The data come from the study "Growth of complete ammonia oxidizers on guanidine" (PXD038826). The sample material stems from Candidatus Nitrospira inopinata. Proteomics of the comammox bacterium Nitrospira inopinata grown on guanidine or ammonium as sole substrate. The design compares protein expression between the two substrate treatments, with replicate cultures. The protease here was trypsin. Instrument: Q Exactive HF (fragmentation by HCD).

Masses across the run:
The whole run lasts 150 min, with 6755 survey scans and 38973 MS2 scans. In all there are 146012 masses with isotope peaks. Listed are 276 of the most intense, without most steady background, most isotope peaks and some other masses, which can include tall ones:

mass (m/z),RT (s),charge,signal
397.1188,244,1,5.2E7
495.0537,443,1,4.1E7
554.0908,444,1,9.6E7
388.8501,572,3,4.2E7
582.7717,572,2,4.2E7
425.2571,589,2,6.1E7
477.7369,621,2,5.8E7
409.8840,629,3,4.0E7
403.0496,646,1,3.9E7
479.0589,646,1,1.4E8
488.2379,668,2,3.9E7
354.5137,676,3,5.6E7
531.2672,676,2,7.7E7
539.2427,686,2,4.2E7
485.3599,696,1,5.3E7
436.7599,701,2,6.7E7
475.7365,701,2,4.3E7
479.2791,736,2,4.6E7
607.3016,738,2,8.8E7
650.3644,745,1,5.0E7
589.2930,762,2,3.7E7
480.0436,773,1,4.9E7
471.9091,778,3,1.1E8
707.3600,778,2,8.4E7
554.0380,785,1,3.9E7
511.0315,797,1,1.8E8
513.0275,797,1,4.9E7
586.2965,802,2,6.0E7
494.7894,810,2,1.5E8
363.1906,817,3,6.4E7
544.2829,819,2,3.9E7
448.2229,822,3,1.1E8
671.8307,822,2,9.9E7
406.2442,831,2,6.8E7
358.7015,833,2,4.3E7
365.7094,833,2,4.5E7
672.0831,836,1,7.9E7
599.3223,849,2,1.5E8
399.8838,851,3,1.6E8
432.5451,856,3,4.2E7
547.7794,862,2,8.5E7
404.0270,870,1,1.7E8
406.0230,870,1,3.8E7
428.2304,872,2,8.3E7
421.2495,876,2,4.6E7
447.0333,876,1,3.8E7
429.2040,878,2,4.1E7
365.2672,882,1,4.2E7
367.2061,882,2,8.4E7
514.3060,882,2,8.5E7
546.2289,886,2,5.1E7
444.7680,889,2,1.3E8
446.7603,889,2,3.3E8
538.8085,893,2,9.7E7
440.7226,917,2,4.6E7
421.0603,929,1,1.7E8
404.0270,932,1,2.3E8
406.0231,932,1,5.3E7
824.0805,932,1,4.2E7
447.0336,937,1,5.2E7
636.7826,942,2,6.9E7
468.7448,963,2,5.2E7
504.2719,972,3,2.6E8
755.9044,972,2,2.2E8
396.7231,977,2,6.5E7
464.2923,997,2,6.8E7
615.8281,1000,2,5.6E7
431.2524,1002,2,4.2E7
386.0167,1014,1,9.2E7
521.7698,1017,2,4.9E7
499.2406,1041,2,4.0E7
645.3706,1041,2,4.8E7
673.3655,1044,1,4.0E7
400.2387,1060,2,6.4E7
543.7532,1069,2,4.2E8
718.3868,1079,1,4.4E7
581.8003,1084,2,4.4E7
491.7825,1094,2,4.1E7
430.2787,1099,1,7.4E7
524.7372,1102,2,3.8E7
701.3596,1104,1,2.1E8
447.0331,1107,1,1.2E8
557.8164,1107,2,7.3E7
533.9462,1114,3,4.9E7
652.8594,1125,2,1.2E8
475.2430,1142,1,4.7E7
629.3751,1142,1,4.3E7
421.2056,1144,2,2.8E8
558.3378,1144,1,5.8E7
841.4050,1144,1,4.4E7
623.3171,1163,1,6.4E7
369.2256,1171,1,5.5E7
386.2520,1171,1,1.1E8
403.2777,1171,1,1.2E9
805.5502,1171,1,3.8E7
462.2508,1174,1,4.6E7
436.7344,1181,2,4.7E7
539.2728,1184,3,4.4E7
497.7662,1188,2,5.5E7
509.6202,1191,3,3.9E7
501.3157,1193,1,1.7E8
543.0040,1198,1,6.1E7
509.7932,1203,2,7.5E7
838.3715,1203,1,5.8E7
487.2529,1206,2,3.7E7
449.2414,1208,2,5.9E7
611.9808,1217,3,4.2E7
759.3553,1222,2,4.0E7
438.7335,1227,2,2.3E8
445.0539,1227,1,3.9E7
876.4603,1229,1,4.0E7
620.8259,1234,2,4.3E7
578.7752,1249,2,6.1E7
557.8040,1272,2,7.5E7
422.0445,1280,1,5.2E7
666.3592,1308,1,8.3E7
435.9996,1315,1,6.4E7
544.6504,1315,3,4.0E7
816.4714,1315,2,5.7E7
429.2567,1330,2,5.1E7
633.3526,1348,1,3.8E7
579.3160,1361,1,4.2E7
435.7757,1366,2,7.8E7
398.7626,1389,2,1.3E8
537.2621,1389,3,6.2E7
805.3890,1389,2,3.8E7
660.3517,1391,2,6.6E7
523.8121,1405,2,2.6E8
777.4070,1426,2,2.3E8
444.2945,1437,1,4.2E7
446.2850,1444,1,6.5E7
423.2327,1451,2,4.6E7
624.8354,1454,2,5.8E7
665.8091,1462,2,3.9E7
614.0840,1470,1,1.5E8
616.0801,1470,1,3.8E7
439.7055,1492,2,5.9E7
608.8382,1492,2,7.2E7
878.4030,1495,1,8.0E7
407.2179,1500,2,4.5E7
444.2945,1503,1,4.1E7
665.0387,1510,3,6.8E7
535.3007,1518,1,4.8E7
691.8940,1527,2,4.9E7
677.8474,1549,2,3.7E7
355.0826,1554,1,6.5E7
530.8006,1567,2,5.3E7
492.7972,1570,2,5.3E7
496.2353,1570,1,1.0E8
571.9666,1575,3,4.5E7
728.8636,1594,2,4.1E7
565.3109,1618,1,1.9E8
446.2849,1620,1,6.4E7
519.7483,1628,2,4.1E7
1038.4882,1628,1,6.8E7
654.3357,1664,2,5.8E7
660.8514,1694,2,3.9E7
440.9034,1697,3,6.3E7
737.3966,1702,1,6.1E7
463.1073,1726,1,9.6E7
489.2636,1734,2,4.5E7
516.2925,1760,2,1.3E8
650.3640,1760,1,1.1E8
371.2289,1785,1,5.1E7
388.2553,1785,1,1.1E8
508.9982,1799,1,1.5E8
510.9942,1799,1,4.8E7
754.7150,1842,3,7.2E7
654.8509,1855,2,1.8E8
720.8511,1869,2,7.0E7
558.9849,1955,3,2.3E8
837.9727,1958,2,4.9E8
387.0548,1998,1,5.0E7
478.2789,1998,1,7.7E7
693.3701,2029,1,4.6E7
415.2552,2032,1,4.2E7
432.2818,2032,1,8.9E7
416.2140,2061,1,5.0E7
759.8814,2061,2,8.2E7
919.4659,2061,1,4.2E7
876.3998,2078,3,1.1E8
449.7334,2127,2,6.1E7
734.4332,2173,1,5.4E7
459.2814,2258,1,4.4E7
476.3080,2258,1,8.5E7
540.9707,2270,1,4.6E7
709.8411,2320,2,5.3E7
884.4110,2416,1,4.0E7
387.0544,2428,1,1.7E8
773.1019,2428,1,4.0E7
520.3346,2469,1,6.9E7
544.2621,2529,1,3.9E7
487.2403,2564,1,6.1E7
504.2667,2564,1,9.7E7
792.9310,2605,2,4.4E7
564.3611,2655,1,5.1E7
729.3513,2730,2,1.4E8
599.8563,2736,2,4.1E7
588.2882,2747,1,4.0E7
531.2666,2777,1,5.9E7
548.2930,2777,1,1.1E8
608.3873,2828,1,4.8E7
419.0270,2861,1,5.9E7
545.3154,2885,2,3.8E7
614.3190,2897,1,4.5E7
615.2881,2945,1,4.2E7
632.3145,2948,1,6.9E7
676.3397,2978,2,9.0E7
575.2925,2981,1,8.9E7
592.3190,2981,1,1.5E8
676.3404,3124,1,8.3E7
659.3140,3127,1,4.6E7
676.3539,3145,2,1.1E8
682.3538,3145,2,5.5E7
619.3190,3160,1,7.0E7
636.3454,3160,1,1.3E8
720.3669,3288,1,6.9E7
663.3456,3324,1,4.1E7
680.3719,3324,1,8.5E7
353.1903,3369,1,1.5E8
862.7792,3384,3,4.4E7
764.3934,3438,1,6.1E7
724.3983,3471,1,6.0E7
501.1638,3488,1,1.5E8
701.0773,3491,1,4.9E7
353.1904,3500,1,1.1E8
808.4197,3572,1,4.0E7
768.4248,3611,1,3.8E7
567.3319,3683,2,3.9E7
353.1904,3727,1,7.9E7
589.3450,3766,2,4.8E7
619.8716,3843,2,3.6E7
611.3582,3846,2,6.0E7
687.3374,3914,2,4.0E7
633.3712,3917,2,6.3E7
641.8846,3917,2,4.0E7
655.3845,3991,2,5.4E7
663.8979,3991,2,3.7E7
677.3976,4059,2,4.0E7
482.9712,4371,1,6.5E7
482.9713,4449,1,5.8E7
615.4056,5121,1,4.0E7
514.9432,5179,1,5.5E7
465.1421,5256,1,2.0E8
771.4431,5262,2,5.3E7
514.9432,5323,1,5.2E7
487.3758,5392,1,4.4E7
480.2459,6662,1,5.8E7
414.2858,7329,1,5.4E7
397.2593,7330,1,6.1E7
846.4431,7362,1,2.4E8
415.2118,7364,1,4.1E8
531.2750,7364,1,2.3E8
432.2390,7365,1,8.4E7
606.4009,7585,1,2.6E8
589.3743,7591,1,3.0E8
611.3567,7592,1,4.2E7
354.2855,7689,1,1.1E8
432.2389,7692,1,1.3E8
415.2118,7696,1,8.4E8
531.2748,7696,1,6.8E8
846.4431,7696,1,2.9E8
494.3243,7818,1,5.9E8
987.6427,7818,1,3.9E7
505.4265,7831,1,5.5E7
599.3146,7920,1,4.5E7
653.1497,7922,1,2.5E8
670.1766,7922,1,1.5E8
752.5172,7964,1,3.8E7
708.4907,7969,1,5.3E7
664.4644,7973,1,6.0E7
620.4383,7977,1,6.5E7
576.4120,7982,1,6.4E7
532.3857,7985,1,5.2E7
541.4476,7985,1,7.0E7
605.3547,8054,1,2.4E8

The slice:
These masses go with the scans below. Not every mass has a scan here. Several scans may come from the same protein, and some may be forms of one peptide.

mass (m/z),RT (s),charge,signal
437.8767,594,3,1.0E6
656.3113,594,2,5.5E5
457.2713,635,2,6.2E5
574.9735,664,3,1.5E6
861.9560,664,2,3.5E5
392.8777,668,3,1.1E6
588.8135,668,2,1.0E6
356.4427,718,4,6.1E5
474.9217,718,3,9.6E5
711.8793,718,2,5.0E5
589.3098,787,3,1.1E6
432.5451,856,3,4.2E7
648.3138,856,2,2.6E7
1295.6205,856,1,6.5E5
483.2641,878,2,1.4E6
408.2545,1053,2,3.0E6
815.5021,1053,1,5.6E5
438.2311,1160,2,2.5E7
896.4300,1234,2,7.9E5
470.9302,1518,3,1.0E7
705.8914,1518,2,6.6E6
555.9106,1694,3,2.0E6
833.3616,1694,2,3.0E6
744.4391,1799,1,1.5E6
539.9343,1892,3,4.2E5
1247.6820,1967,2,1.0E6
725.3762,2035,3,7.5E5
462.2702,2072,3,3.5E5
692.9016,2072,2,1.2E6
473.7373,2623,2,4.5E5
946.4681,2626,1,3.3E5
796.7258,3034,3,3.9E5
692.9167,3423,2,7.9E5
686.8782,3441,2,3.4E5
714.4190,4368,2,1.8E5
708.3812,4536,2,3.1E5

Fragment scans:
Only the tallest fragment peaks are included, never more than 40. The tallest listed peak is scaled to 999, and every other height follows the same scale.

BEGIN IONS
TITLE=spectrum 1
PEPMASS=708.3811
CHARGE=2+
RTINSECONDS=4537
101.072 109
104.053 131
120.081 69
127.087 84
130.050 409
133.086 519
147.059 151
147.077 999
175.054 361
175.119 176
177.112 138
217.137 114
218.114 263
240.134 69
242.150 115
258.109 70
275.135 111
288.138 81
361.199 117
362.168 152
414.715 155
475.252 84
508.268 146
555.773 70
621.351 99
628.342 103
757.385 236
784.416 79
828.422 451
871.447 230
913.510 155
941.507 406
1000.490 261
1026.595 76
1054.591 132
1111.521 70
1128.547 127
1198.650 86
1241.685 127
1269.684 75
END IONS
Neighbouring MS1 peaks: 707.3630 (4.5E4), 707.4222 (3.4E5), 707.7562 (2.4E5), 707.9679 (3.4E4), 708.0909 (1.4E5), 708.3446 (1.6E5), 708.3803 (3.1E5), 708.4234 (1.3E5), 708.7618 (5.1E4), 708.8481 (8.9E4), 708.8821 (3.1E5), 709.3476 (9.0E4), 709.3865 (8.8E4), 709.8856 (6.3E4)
Best candidate: (+43.01)-TRDLVEAILSGAQ (0.70)
Fragment ions:
  147.077 y1
  218.114 y2
  275.135 y3
  362.168 y4
  475.252 y5
  628.342 b5
  757.385 b6
  828.422 b7
  414.715 b7^2
  941.507 b8
  1054.591 b9
  1198.650 b11
  1269.684 b12
  130.050 y1-17
  258.109 y3-17
  913.510 a8
  1026.595 a9
  1241.685 a12
  101.072 Imm-Q

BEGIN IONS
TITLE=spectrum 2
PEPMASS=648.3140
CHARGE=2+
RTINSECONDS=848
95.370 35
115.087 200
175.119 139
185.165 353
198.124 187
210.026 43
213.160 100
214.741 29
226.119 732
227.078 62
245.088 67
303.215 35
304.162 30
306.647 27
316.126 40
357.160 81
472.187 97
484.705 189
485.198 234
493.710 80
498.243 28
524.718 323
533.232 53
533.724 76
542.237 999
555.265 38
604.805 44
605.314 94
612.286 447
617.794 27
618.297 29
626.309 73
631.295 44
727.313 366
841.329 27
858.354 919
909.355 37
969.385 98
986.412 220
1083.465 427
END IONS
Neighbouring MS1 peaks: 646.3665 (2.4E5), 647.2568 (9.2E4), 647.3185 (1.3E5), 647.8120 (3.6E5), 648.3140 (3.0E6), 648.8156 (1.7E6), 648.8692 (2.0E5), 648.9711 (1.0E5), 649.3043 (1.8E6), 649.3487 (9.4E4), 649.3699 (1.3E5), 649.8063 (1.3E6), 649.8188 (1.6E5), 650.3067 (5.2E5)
Best candidate: LVPQMDGGGHER (0.99)
Fragment ions:
  175.119 y1
  304.162 y2
  498.243 y4
  555.265 y5
  612.286 y6
  306.647 y6^2
  727.313 y7
  858.354 y8
  986.412 y9
  493.710 y9^2
  1083.465 y10
  542.237 y10^2
  213.160 b2
  841.329 y8-17
  969.385 y9-17
  484.705 y9-18^2
  485.198 y9-17^2
  533.232 y10-18^2
  533.724 y10-17^2
  185.165 a2
  198.124 int PQ-28
  226.119 int PQ
  357.160 int PQM
  472.187 int PQMD

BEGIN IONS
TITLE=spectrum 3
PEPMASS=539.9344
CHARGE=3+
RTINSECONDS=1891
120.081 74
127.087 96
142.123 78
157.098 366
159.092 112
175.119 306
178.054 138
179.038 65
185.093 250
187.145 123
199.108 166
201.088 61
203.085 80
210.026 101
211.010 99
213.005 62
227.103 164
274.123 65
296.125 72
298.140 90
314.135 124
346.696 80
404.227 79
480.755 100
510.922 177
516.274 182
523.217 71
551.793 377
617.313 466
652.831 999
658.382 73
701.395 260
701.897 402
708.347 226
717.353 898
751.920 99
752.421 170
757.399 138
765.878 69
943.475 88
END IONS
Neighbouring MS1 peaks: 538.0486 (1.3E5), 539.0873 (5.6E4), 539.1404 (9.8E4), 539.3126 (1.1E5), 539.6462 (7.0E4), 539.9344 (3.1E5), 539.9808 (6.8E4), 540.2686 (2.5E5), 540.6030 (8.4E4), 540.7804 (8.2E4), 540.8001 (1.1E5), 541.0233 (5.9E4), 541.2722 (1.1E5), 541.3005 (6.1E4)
Best candidate: SPEAMAAWSENLRR (0.99)
Fragment ions:
  175.119 y1
  480.755 y7^2
  516.274 y8^2
  551.793 y9^2
  617.313 y10^2
  652.831 y11^2
  717.353 y12^2
  765.878 y13^2
  510.922 y13^3
  185.093 b2
  314.135 b3
  757.399 y6-17
  943.475 y7-17
  708.347 y12-18^2
  296.125 b3-18
  157.098 a2
  199.108 int PE-28
  201.088 int EA
  203.085 int AM
  227.103 int PE
  274.123 int AMA
  298.140 int PEA
  159.092 Imm-W

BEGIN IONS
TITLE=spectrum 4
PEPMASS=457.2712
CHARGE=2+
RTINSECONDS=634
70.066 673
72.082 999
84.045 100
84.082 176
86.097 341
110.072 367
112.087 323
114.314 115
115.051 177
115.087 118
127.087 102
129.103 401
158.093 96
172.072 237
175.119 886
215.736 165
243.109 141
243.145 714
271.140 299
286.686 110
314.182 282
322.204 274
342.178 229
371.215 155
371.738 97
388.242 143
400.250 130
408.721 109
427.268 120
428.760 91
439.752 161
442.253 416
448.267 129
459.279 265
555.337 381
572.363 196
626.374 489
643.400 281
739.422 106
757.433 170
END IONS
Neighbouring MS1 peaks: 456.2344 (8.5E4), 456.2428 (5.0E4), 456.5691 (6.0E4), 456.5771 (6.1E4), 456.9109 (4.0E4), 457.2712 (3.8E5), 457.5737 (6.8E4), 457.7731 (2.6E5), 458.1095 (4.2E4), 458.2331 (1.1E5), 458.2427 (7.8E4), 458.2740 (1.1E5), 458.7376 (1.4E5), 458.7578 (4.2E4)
Best candidate: GGGVALAGRR (0.99)
Fragment ions:
  175.119 y1
  388.242 y3
  459.279 y4
  572.363 y5
  286.686 y5^2
  643.400 y6
  322.204 y6^2
  371.738 y7^2
  400.250 y8^2
  428.760 y9^2
  115.051 b2
  172.072 b3
  271.140 b4
  342.178 b5
  739.422 b9
  158.093 y1-17
  371.215 y3-17
  442.253 y4-17
  555.337 y5-17
  626.374 y6-17
  243.145 a4
  314.182 a5
  448.267 precursor-18^2
  72.082 Imm-V
  86.097 Imm-L/I
  112.087 Imm-R-17

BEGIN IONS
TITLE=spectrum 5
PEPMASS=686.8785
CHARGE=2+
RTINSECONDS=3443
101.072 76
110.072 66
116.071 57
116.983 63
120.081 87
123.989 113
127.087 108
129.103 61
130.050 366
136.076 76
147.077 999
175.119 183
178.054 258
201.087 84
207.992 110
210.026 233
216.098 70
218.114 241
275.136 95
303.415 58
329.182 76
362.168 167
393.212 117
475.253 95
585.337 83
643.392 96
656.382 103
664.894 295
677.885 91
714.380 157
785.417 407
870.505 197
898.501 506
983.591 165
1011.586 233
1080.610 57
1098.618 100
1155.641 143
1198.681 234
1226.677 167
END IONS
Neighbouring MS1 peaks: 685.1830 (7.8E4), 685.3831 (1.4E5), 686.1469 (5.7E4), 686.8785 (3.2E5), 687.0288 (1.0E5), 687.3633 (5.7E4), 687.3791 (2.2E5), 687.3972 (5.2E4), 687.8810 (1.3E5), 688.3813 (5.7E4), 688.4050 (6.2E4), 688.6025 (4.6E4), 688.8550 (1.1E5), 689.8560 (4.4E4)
Best candidate: TRDLVEAILSGAQ (0.99)
Fragment ions:
  147.077 y1
  218.114 y2
  275.136 y3
  362.168 y4
  475.253 y5
  585.337 b5
  714.380 b6
  785.417 b7
  393.212 b7^2
  898.501 b8
  1011.586 b9
  1098.618 b10
  1155.641 b11
  1226.677 b12
  130.050 y1-17
  201.087 y2-17
  1080.610 b10-18
  870.505 a8
  983.591 a9
  1198.681 a12
  216.098 int SGA
  329.182 int LSGA
  101.072 Imm-Q

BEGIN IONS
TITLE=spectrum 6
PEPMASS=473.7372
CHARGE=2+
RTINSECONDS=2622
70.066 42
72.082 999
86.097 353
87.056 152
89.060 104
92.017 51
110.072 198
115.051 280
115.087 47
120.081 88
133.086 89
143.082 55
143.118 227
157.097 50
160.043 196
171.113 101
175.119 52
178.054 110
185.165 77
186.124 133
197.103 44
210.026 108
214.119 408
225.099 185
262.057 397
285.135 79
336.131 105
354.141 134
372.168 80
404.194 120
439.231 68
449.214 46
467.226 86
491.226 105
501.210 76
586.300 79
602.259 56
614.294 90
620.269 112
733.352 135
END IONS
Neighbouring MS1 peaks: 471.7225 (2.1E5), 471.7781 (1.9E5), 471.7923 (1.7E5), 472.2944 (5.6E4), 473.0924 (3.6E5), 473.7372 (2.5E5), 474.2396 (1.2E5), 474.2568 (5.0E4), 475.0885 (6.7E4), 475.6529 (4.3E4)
Best candidate: (+43.01)-AVLESHFT (0.85)
Fragment ions:
  404.194 y3
  491.226 y4
  620.269 y5
  733.352 y6
  115.051 b1
  214.119 b2
  602.259 y5-18
  87.056 a1
  186.124 a2
  197.103 int SH-28
  225.099 int SH
  285.135 int HF
  336.131 int ESH-18
  354.141 int ESH
  372.168 int SHF
  467.226 int LESH
  501.210 int ESHF
  72.082 Imm-V
  86.097 Imm-L/I
  110.072 Imm-H
  120.081 Imm-F

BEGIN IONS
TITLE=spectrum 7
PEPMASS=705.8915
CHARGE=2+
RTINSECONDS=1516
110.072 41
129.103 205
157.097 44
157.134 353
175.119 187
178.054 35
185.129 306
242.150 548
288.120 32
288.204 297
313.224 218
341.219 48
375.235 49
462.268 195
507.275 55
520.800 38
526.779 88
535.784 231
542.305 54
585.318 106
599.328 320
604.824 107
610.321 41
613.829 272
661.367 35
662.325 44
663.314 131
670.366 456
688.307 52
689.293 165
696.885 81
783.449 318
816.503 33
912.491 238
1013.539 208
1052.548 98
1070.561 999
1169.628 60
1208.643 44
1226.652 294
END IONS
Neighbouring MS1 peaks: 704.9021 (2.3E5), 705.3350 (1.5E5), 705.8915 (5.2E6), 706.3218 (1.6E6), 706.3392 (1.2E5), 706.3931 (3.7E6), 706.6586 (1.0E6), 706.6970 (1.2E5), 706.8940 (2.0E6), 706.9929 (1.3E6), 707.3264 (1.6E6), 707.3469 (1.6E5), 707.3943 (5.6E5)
Best candidate: ALGVGTELAHSSIR (0.99)
Fragment ions:
  175.119 y1
  288.204 y2
  375.235 y3
  462.268 y4
  599.328 y5
  670.366 y6
  783.449 y7
  912.491 y8
  1013.539 y9
  507.275 y9^2
  1070.561 y10
  535.784 y10^2
  1169.628 y11
  585.318 y11^2
  1226.652 y12
  613.829 y12^2
  185.129 b2
  242.150 b3
  341.219 b4
  1052.548 y10-18
  526.779 y10-18^2
  1208.643 y12-18
  604.824 y12-18^2
  661.367 y13-18^2
  610.321 b7-18
  157.134 a2
  313.224 a4
  696.885 precursor-18^2
  129.103 int GV-28
  157.097 int GV
  288.120 int GTE
  110.072 Imm-H

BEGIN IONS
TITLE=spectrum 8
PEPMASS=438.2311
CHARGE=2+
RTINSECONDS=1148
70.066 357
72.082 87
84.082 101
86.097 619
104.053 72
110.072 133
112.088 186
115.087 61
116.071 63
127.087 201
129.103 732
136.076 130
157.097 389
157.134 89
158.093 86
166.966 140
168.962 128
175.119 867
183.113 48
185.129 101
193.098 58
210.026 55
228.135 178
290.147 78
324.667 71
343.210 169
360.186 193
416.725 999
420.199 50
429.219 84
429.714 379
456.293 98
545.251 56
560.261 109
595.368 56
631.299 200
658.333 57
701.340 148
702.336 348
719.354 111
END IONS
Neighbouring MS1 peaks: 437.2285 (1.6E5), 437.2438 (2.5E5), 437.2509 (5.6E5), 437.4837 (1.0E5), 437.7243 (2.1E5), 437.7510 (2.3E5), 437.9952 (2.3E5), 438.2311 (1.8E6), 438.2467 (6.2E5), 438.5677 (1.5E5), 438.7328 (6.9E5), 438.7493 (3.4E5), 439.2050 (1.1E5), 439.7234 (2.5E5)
Best candidate: (+43.01)-IAAMRDR (0.90)
Fragment ions:
  175.119 y1
  290.147 y2
  324.667 y5^2
  360.186 y6^2
  157.097 b1
  228.135 b2
  701.340 b6
  158.093 y1-17
  560.261 y4-17
  631.299 y5-17
  702.336 y6-17
  129.103 a1
  429.714 precursor-17^2
  86.097 Imm-L/I
  104.053 Imm-M
  112.088 Imm-R-17

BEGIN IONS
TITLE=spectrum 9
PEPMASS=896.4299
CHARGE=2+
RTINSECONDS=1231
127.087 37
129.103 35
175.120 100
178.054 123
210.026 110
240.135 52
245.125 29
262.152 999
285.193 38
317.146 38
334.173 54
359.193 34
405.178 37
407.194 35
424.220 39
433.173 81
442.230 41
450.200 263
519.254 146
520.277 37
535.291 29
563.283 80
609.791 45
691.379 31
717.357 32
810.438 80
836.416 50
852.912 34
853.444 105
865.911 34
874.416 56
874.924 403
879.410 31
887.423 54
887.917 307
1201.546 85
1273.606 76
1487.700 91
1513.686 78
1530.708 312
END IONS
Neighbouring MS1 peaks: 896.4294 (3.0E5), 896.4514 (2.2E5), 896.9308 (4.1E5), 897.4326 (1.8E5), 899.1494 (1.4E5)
Best candidate: (+43.01)-TITTNPTTERDAADSR (0.40)
Fragment ions:
  175.120 y1
  262.152 y2
  519.254 y5
  609.791 y11^2
  359.193 b3
  1273.606 b11
  1530.708 b14
  245.125 y2-17
  1201.546 y11-17
  240.135 b2-18
  442.230 b4-18
  1513.686 b14-17
  887.423 precursor-18^2
  887.917 precursor-17^2
  317.146 int TTN

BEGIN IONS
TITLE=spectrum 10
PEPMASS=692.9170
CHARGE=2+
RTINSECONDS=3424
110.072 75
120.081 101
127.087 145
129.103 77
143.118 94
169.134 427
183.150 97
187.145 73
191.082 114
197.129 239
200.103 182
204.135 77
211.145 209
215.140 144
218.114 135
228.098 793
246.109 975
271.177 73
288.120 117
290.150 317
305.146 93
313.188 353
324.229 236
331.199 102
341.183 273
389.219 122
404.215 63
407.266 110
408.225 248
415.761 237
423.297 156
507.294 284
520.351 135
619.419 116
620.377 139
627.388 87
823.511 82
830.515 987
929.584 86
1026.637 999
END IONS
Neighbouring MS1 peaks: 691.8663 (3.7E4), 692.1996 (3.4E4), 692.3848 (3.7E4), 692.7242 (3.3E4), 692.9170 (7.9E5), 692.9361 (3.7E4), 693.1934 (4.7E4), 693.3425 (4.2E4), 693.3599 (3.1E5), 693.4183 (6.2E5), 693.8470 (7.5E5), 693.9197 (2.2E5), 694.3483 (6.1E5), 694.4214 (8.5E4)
Best candidate: SGTLPVPLIVGFGK (0.99)
Fragment ions:
  204.135 y2
  408.225 y4
  507.294 y5
  620.377 y6
  830.515 y8
  415.761 y8^2
  929.584 y9
  1026.637 y10
  246.109 b3
  129.103 y1-18
  228.098 b3-18
  341.183 b4-18
  218.114 a3
  169.134 int PV-28
  183.150 int LP-28
  187.145 int TL-28
  197.129 int PV
  211.145 int LP
  215.140 int TL
  324.229 int PLI
  407.266 int LPVP
  423.297 int VPLI
  520.351 int PVPLI
  619.419 int PVPLIV
  627.388 int PLIVGF
  120.081 Imm-F

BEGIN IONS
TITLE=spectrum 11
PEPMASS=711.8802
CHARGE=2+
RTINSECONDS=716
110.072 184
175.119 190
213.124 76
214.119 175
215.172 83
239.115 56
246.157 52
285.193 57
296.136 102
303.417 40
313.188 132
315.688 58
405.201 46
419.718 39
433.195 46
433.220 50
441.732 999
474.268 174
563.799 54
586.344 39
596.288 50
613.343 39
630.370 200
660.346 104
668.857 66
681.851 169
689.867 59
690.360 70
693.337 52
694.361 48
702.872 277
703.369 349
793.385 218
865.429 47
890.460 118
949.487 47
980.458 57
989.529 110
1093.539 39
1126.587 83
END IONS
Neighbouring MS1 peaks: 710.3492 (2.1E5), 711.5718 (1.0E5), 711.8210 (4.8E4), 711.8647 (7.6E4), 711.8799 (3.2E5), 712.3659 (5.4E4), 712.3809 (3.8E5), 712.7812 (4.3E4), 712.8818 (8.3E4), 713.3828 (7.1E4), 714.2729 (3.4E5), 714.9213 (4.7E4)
Best candidate: GGVVIDHDRPTTR (0.99)
Fragment ions:
  175.119 y1
  474.268 y4
  630.370 y5
  441.732 y7^2
  214.119 b3
  313.188 b4
  793.385 b8
  949.487 b9
  613.343 y5-17
  865.429 y7-17
  433.220 y7-17^2
  980.458 y8-17
  1093.539 y9-17
  660.346 b7-18
  285.193 a4
  702.872 precursor-18^2
  703.369 precursor-17^2
  110.072 Imm-H
Looks chimeric with: SAHHVTVESVEAR, 2+, precursor 711.36. Ions: y2 246.157, b3 296.136, b4 433.195, y8 890.460, y9 989.529, y10 1126.587

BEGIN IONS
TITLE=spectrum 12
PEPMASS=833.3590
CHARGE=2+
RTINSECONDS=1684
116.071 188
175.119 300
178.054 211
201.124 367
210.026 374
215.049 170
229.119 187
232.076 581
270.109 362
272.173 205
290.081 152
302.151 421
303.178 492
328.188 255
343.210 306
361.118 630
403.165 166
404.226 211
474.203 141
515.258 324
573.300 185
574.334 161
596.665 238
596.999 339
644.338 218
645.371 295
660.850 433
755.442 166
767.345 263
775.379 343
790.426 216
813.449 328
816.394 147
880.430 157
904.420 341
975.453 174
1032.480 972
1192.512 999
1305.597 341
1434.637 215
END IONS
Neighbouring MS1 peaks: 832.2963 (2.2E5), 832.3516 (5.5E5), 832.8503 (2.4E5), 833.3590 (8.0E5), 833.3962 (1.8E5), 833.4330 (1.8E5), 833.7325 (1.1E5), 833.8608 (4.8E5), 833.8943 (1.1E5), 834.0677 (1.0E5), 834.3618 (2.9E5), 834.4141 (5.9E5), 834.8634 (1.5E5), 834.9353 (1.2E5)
Best candidate: AC(+57.02)ELC(+57.02)GAEMATEAPR (0.99)
Fragment ions:
  175.119 y1
  272.173 y2
  343.210 y3
  573.300 y5
  644.338 y6
  775.379 y7
  904.420 y8
  975.453 y9
  1032.480 y10
  1192.512 y11
  1305.597 y12
  1434.637 y13
  232.076 b2
  361.118 b3
  474.203 b4
  290.081 int C(+57.02)E
  403.165 int C(+57.02)EL

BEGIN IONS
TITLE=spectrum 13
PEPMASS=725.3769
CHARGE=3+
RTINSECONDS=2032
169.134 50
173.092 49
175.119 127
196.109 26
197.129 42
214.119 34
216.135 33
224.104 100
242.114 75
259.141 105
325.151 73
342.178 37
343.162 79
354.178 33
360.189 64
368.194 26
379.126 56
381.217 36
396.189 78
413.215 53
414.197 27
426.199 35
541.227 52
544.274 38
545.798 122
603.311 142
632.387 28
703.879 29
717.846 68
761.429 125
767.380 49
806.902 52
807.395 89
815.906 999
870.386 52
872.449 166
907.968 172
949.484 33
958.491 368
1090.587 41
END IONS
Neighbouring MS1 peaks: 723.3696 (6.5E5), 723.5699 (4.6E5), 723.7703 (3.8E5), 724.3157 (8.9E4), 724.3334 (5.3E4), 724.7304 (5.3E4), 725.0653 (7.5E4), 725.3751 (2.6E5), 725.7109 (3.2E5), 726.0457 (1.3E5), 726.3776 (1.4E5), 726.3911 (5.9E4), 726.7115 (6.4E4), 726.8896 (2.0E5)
Best candidate: SK(+43.01)TALPVNDDTLDESTLRR (0.50) / (+43.01)-SKTALPVNDDTLDESTLRR (0.35)
Too few site-determining ions to place the modification firmly.
Fragment ions for the leading candidate:
  175.119 y1
  632.387 y5
  761.429 y6
  381.217 y6^2
  1090.587 y9
  545.798 y9^2
  603.311 y10^2
  717.846 y12^2
  767.380 y13^2
  815.906 y14^2
  872.449 y15^2
  907.968 y16^2
  958.491 y17^2
  259.141 b2
  360.189 b3
  806.902 y14-18^2
  807.395 y14-17^2
  949.484 y17-18^2
  242.114 b2-17
  342.178 b3-18
  343.162 b3-17
  413.215 b4-18
  414.197 b4-17
  169.134 int PV-28
  173.092 int TA
  197.129 int PV
  214.119 int VN
  426.199 int PVND
  541.227 int PVNDD

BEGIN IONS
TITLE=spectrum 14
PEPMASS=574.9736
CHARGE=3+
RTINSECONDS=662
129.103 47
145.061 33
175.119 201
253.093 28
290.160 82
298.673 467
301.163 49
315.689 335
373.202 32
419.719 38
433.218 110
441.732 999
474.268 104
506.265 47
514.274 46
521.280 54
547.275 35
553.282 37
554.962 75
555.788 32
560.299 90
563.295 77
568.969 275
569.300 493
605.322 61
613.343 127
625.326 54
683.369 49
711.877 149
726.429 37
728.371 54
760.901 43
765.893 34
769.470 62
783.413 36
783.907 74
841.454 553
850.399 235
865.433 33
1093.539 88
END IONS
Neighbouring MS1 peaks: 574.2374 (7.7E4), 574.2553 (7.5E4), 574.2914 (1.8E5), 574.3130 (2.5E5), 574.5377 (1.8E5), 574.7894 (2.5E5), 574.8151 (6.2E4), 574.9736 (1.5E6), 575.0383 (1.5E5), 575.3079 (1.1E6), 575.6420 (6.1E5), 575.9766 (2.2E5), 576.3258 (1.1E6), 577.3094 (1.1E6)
Against scan 11, the neutral mass is about 300.15 Da heavier. Shared peaks include that scan's y1, y4 and y7^2. Moved by the same mass: that scan's b3 to 514.274 (b6 here), b4 to 613.343 (b7 here), b8 to 1093.539 (b11 here).
Best candidate: SGRGGVVIDHDRPTTR (0.99)
Fragment ions:
  175.119 y1
  474.268 y4
  315.689 y5^2
  373.202 y6^2
  441.732 y7^2
  555.788 y9^2
  605.322 y10^2
  683.369 y12^2
  711.877 y13^2
  145.061 b2
  301.163 b3
  514.274 b6
  613.343 b7
  726.429 b8
  841.454 b9
  1093.539 b11
  547.275 b11^2
  625.326 b12^2
  728.371 y6-17
  865.433 y7-17
  433.218 y7-17^2
  765.893 b15-18^2
  568.969 precursor-18^3
  569.300 precursor-17^3
  253.093 int DH

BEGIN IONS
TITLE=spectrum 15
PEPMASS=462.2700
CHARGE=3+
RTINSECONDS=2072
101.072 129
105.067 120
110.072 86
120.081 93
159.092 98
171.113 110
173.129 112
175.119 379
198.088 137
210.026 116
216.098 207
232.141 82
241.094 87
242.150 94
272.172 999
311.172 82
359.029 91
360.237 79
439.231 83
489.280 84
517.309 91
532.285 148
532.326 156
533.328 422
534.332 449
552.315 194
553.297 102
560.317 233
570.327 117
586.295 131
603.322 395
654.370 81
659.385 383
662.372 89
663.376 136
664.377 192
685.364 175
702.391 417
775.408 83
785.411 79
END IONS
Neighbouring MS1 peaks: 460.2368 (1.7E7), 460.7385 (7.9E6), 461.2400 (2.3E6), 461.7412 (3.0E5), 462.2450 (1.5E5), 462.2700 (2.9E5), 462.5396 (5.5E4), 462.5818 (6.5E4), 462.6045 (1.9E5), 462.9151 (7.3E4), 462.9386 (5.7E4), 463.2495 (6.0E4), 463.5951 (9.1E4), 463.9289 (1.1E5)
Best candidate: IGAINTIVAEK(+43.01)GR (0.90)
Fragment ions:
  175.119 y1
  232.141 y2
  532.285 y4
  603.322 y5
  702.391 y6
  171.113 b2
  242.150 b3
  570.327 b6
  586.295 y5-17
  685.364 y6-17
  552.315 b6-18
  553.297 b6-17

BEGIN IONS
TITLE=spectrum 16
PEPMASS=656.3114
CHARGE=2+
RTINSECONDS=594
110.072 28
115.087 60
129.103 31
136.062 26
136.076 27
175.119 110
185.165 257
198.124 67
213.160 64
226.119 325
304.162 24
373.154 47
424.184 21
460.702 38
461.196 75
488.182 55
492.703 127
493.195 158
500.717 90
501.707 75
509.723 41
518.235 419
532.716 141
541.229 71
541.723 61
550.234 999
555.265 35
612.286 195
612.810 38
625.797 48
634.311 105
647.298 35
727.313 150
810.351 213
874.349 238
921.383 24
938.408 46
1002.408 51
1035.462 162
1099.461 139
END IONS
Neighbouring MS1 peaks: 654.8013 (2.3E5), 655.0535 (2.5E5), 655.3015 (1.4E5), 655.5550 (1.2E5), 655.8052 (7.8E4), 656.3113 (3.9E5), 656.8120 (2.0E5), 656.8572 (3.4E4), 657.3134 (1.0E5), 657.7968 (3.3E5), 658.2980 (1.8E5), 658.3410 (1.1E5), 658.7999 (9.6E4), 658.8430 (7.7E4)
Relative to scan 2, the neutral mass is about 15.99 Da heavier. Recurring here: that scan's b2, y1, y2, y5, y6 and y7. Moved by the same mass, divided by the ion's charge: that scan's y8 to 874.349, y9 to 1002.408, y9^2 to 501.707, y10 to 1099.461, y10^2 to 550.234.
Best candidate: LVPQM(+15.99)DGGGHER (0.99)
Fragment ions:
  175.119 y1
  304.162 y2
  555.265 y5
  612.286 y6
  727.313 y7
  874.349 y8
  1002.408 y9
  501.707 y9^2
  1099.461 y10
  550.234 y10^2
  213.160 b2
  810.351 y8-64
  938.408 y9-64
  492.703 y9-18^2
  493.195 y9-17^2
  1035.462 y10-64
  518.235 y10-64^2
  541.229 y10-18^2
  541.723 y10-17^2
  185.165 a2
  198.124 int PQ-28
  226.119 int PQ
  373.154 int PQM(+15.99)
  488.182 int PQM(+15.99)D
  110.072 Imm-H

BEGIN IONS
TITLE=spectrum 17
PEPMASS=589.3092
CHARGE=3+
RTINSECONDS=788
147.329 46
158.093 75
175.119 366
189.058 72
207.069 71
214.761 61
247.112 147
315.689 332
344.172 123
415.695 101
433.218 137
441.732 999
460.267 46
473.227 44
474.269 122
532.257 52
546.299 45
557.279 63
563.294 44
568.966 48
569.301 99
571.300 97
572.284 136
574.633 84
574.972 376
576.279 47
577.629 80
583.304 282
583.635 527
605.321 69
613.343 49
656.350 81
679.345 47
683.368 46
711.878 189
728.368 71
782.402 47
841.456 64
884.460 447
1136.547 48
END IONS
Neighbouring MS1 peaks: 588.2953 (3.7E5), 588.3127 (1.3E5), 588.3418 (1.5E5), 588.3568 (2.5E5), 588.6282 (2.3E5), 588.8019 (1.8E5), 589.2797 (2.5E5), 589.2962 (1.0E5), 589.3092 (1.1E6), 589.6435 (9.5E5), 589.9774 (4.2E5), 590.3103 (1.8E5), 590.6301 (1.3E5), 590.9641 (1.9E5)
Compared with scan 14, the neutral mass is about 43.01 Da heavier. Recurring here: scan 14's y1, y4, y5^2, y7^2, y10^2, y12^2 and y13^2. Shifted by that mass: scan 14's b3 to 344.172, b6 to 557.279, b7 to 656.350, b9 to 884.460, b11 to 1136.547.
Best candidate: (+43.01)-SGRGGVVIDHDRPTTR (0.80)
Fragment ions:
  175.119 y1
  474.269 y4
  315.689 y5^2
  441.732 y7^2
  605.321 y10^2
  683.368 y12^2
  711.878 y13^2
  344.172 b3
  557.279 b6
  656.350 b7
  884.460 b9
  1136.547 b11
  158.093 y1-17
  613.343 y5-17
  728.368 y6-17
  433.218 y7-17^2
  583.304 precursor-18^3
  583.635 precursor-17^3

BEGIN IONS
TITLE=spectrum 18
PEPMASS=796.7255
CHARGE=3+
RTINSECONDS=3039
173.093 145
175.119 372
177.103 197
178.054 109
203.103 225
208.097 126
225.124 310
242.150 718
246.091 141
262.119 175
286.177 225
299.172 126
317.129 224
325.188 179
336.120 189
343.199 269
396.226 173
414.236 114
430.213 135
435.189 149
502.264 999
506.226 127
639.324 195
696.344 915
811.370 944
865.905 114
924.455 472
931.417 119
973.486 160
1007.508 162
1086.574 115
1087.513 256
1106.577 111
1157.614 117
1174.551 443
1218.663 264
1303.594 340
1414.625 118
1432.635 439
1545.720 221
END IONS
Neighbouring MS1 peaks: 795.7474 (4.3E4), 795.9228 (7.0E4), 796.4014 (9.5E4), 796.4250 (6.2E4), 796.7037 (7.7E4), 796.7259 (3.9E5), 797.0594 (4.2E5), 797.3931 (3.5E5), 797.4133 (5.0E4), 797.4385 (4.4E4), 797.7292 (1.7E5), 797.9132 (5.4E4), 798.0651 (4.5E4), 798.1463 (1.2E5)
Best candidate: LQTAIMNALEESYLN(+0.98)GHPTER (0.99)
Fragment ions:
  175.119 y1
  502.264 y4
  639.324 y5
  696.344 y6
  811.370 y7
  924.455 y8
  1087.513 y9
  1174.551 y10
  1303.594 y11
  1432.635 y12
  1545.720 y13
  865.905 y15^2
  931.417 y16^2
  242.150 b2
  343.199 b3
  414.236 b4
  1414.625 y12-18
  225.124 b2-17
  325.188 b3-18
  396.226 b4-18
  173.093 int TA
  246.091 int MN
  286.177 int TAI
  299.172 int NAL
  317.129 int MNA
  430.213 int AIMN

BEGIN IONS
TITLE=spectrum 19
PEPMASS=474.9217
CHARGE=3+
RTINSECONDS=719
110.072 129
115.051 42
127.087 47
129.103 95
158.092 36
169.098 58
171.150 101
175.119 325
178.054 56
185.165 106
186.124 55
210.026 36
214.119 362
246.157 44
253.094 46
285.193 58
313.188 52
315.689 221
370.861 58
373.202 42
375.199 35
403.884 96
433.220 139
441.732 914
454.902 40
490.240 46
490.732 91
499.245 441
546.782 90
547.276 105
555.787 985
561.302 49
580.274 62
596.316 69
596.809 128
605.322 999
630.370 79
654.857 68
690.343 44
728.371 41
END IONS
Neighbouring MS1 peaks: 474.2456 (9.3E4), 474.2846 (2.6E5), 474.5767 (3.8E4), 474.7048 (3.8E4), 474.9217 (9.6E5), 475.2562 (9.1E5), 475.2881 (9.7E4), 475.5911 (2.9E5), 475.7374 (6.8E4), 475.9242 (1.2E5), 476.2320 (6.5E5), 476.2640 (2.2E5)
Same neutral mass as scan 11, in a different charge state and at about the same time. Recurring here: that scan's b3, b4, y1, y5 and y7^2.
Best candidate: GGVVIDHDRPTTR (0.99)
Fragment ions:
  175.119 y1
  630.370 y5
  315.689 y5^2
  373.202 y6^2
  441.732 y7^2
  499.245 y8^2
  555.787 y9^2
  605.322 y10^2
  403.884 y10^3
  654.857 y11^2
  115.051 b2
  214.119 b3
  313.188 b4
  158.092 y1-17
  728.371 y6-17
  433.220 y7-17^2
  490.240 y8-18^2
  490.732 y8-17^2
  546.782 y9-18^2
  547.276 y9-17^2
  596.316 y10-18^2
  596.809 y10-17^2
  186.124 a3
  285.193 a4
  253.094 int DH
  110.072 Imm-H

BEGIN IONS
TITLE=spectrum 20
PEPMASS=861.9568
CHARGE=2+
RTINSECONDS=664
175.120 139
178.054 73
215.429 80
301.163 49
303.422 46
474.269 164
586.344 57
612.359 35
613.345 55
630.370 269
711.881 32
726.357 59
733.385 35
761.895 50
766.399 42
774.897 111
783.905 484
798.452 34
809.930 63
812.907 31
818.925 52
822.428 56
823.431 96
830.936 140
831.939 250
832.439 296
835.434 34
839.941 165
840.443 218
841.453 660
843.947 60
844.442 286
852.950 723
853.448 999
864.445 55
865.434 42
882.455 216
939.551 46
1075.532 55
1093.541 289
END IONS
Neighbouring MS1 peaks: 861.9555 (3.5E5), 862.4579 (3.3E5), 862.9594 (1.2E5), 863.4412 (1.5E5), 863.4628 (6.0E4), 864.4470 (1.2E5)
Same neutral mass as scan 14, at another charge and at about the same time. The peaks in common include scan 14's b3, b7, b9, b11, y1, y4 and y13^2.
Best candidate: SGRGGVVIDHDRPTTR (0.90)
Fragment ions:
  175.120 y1
  474.269 y4
  630.370 y5
  882.455 y7
  711.881 y13^2
  301.163 b3
  613.345 b7
  841.453 b9
  1093.541 b11
  774.897 b15^2
  612.359 y5-18
  864.445 y7-18
  865.434 y7-17
  809.930 y15-17^2
  1075.532 b11-18
  852.950 precursor-18^2
  853.448 precursor-17^2

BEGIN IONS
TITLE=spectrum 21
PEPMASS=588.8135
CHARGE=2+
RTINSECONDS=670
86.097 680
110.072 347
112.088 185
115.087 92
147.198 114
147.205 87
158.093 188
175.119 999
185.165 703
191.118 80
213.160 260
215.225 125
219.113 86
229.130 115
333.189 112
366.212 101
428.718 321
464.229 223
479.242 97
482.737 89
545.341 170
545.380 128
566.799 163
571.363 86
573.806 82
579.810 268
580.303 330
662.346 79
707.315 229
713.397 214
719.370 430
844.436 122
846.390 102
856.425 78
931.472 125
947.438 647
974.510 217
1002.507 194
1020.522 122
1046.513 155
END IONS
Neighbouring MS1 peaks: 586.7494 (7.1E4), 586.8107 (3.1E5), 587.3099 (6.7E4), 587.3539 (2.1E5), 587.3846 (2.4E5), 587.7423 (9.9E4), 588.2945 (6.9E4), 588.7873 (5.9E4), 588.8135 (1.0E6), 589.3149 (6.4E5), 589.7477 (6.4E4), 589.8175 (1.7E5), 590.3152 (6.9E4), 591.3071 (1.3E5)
Best candidate: IVTRNEMSAR (0.99)
Fragment ions:
  175.119 y1
  333.189 y3
  464.229 y4
  707.315 y6
  482.737 y8^2
  213.160 b2
  713.397 b6
  844.436 b7
  931.472 b8
  1002.507 b9
  158.093 y1-17
  229.130 y2-17
  846.390 y7-17
  947.438 y8-17
  1046.513 y9-17
  185.165 a2
  974.510 a9
  579.810 precursor-18^2
  580.303 precursor-17^2
  86.097 Imm-L/I
  112.088 Imm-R-17

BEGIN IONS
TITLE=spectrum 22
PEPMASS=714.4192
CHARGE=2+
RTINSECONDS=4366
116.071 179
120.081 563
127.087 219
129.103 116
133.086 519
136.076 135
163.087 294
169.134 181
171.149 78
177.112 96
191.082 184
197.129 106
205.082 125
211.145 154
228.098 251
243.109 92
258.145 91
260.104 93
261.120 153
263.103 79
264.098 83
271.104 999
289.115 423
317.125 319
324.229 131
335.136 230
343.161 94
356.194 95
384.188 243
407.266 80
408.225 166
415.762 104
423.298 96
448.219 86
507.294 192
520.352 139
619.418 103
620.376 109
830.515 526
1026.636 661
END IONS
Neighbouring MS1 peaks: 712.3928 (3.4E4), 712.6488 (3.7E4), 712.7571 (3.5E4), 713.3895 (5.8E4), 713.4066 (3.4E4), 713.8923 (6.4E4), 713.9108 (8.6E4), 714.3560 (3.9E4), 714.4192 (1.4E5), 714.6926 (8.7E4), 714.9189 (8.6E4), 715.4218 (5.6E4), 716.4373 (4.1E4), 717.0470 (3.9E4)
Best candidate: (+43.01)-SGTLPVPLIVGFGK (0.35)
Fragment ions:
  408.225 y4
  507.294 y5
  620.376 y6
  830.515 y8
  415.762 y8^2
  1026.636 y10
  289.115 b3
  129.103 y1-18
  271.104 b3-18
  384.188 b4-18
  261.120 a3
  169.134 int PV-28
  197.129 int PV
  211.145 int LP
  324.229 int PLI
  407.266 int LPVP
  423.298 int VPLI
  520.352 int PVPLI
  619.418 int PVPLIV
  120.081 Imm-F

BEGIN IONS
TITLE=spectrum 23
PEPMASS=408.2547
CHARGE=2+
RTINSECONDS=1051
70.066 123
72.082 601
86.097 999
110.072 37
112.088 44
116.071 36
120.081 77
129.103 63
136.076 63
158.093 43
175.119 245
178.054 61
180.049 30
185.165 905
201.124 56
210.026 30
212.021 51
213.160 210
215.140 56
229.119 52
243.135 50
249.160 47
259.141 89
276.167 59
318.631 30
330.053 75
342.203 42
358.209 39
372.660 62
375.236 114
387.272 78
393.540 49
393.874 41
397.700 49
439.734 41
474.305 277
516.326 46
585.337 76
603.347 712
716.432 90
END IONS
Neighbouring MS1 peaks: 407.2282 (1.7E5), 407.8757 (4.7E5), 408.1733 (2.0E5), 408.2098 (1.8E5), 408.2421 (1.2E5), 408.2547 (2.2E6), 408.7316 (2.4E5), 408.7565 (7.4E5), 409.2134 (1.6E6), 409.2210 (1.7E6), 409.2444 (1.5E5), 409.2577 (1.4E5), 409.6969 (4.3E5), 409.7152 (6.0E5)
Best candidate: VIEVVTR (0.99)
Fragment ions:
  175.119 y1
  276.167 y2
  375.236 y3
  474.305 y4
  603.347 y5
  716.432 y6
  213.160 b2
  342.203 b3
  158.093 y1-17
  259.141 y2-17
  358.209 y3-17
  585.337 y5-18
  185.165 a2
  201.124 int VT
  215.140 int IE-28
  229.119 int EV
  243.135 int IE
  72.082 Imm-V
  86.097 Imm-L/I
  112.088 Imm-R-17

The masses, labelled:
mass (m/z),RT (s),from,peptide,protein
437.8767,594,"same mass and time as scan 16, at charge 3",LVPQM(+15.99)DGGGHER,iscS
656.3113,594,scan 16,LVPQM(+15.99)DGGGHER,iscS
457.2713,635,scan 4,GGGVALAGRR,aroE
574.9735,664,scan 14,SGRGGVVIDHDRPTTR,rfaEa
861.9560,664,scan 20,SGRGGVVIDHDRPTTR,rfaEa
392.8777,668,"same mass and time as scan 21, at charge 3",IVTRNEMSAR,Response regulatory domain-containing protein (A0A0S4KWT7)
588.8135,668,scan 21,IVTRNEMSAR,Response regulatory domain-containing protein (A0A0S4KWT7)
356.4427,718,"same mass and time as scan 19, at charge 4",GGVVIDHDRPTTR,rfaEa
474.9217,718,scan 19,GGVVIDHDRPTTR,rfaEa
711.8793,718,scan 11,GGVVIDHDRPTTR,rfaEa
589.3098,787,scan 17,(+43.01)-SGRGGVVIDHDRPTTR (uncertain),"rfaEa, if the peptide is right"
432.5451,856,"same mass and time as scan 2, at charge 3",LVPQMDGGGHER,iscS
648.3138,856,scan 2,LVPQMDGGGHER,iscS
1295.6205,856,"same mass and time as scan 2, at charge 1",LVPQMDGGGHER,iscS
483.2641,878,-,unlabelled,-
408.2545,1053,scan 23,VIEVVTR,iscS
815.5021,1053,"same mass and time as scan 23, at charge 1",VIEVVTR,iscS
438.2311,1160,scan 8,(+43.01)-IAAMRDR,iscS
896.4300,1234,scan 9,(+43.01)-TITTNPTTERDAADSR (only a guess),"Response regulatory domain-containing protein (A0A0S4KWT7), if the peptide is right"
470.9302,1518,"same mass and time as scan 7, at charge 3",ALGVGTELAHSSIR,iscS
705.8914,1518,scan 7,ALGVGTELAHSSIR,iscS
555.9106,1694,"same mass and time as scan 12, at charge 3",AC(+57.02)ELC(+57.02)GAEMATEAPR,iscS
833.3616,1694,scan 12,AC(+57.02)ELC(+57.02)GAEMATEAPR,iscS
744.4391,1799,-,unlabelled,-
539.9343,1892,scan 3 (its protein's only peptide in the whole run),SPEAMAAWSENLRR,panC (rests on one peptide)
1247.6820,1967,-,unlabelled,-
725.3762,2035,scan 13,SK(+43.01)TALPVNDDTLDESTLRR (site uncertain),aroE
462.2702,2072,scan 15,IGAINTIVAEK(+43.01)GR,aroE
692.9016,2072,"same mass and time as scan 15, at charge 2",IGAINTIVAEK(+43.01)GR,aroE
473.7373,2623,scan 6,(+43.01)-AVLESHFT,aroE
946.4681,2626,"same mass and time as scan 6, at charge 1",(+43.01)-AVLESHFT,aroE
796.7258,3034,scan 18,LQTAIMNALEESYLN(+0.98)GHPTER,iscS
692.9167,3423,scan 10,SGTLPVPLIVGFGK,iscS
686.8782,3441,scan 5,TRDLVEAILSGAQ,Response regulatory domain-containing protein (A0A0S4KWT7)
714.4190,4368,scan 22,(+43.01)-SGTLPVPLIVGFGK (only a guess),"iscS, if the peptide is right"
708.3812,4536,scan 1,(+43.01)-TRDLVEAILSGAQ (uncertain),"Response regulatory domain-containing protein (A0A0S4KWT7), if the peptide is right"

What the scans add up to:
- Scans 2, 7, 8, 10, 12, 16, 18 and 23: 7 peptides of Cysteine desulfurase IscS (iscS, A0A0S4KQP1, Candidatus Nitrospira). These scans cover residues 226-237, 241-297, 342-355 and 374-380 of its 405 residues. Scan 22 may belong here too.
- Scans 4, 6, 13 and 15: 4 peptides of Shikimate dehydrogenase (NADP(+)) (aroE, A0A0S4KSJ4, Candidatus Nitrospira). These scans cover residues 87-99, 116-125, 170-188 and 277-284 of its 284 residues.
- Scans 5 and 21: 2 peptides of Response regulatory domain-containing protein (NITINOP_1919, A0A0S4KWT7, Candidatus Nitrospira). These scans cover residues 117-139 of its 139 residues. Scans 1 and 9 may belong here too.
- Scans 11, 14, 19 and 20: 2 peptides of D-beta-D-heptose 7-phosphate kinase, domain I of bifunctional protein HldE (rfaEa, A0A0S4KTQ1, Candidatus Nitrospira). These scans cover residues 125-140 of its 355 residues. Scan 17 may belong here too.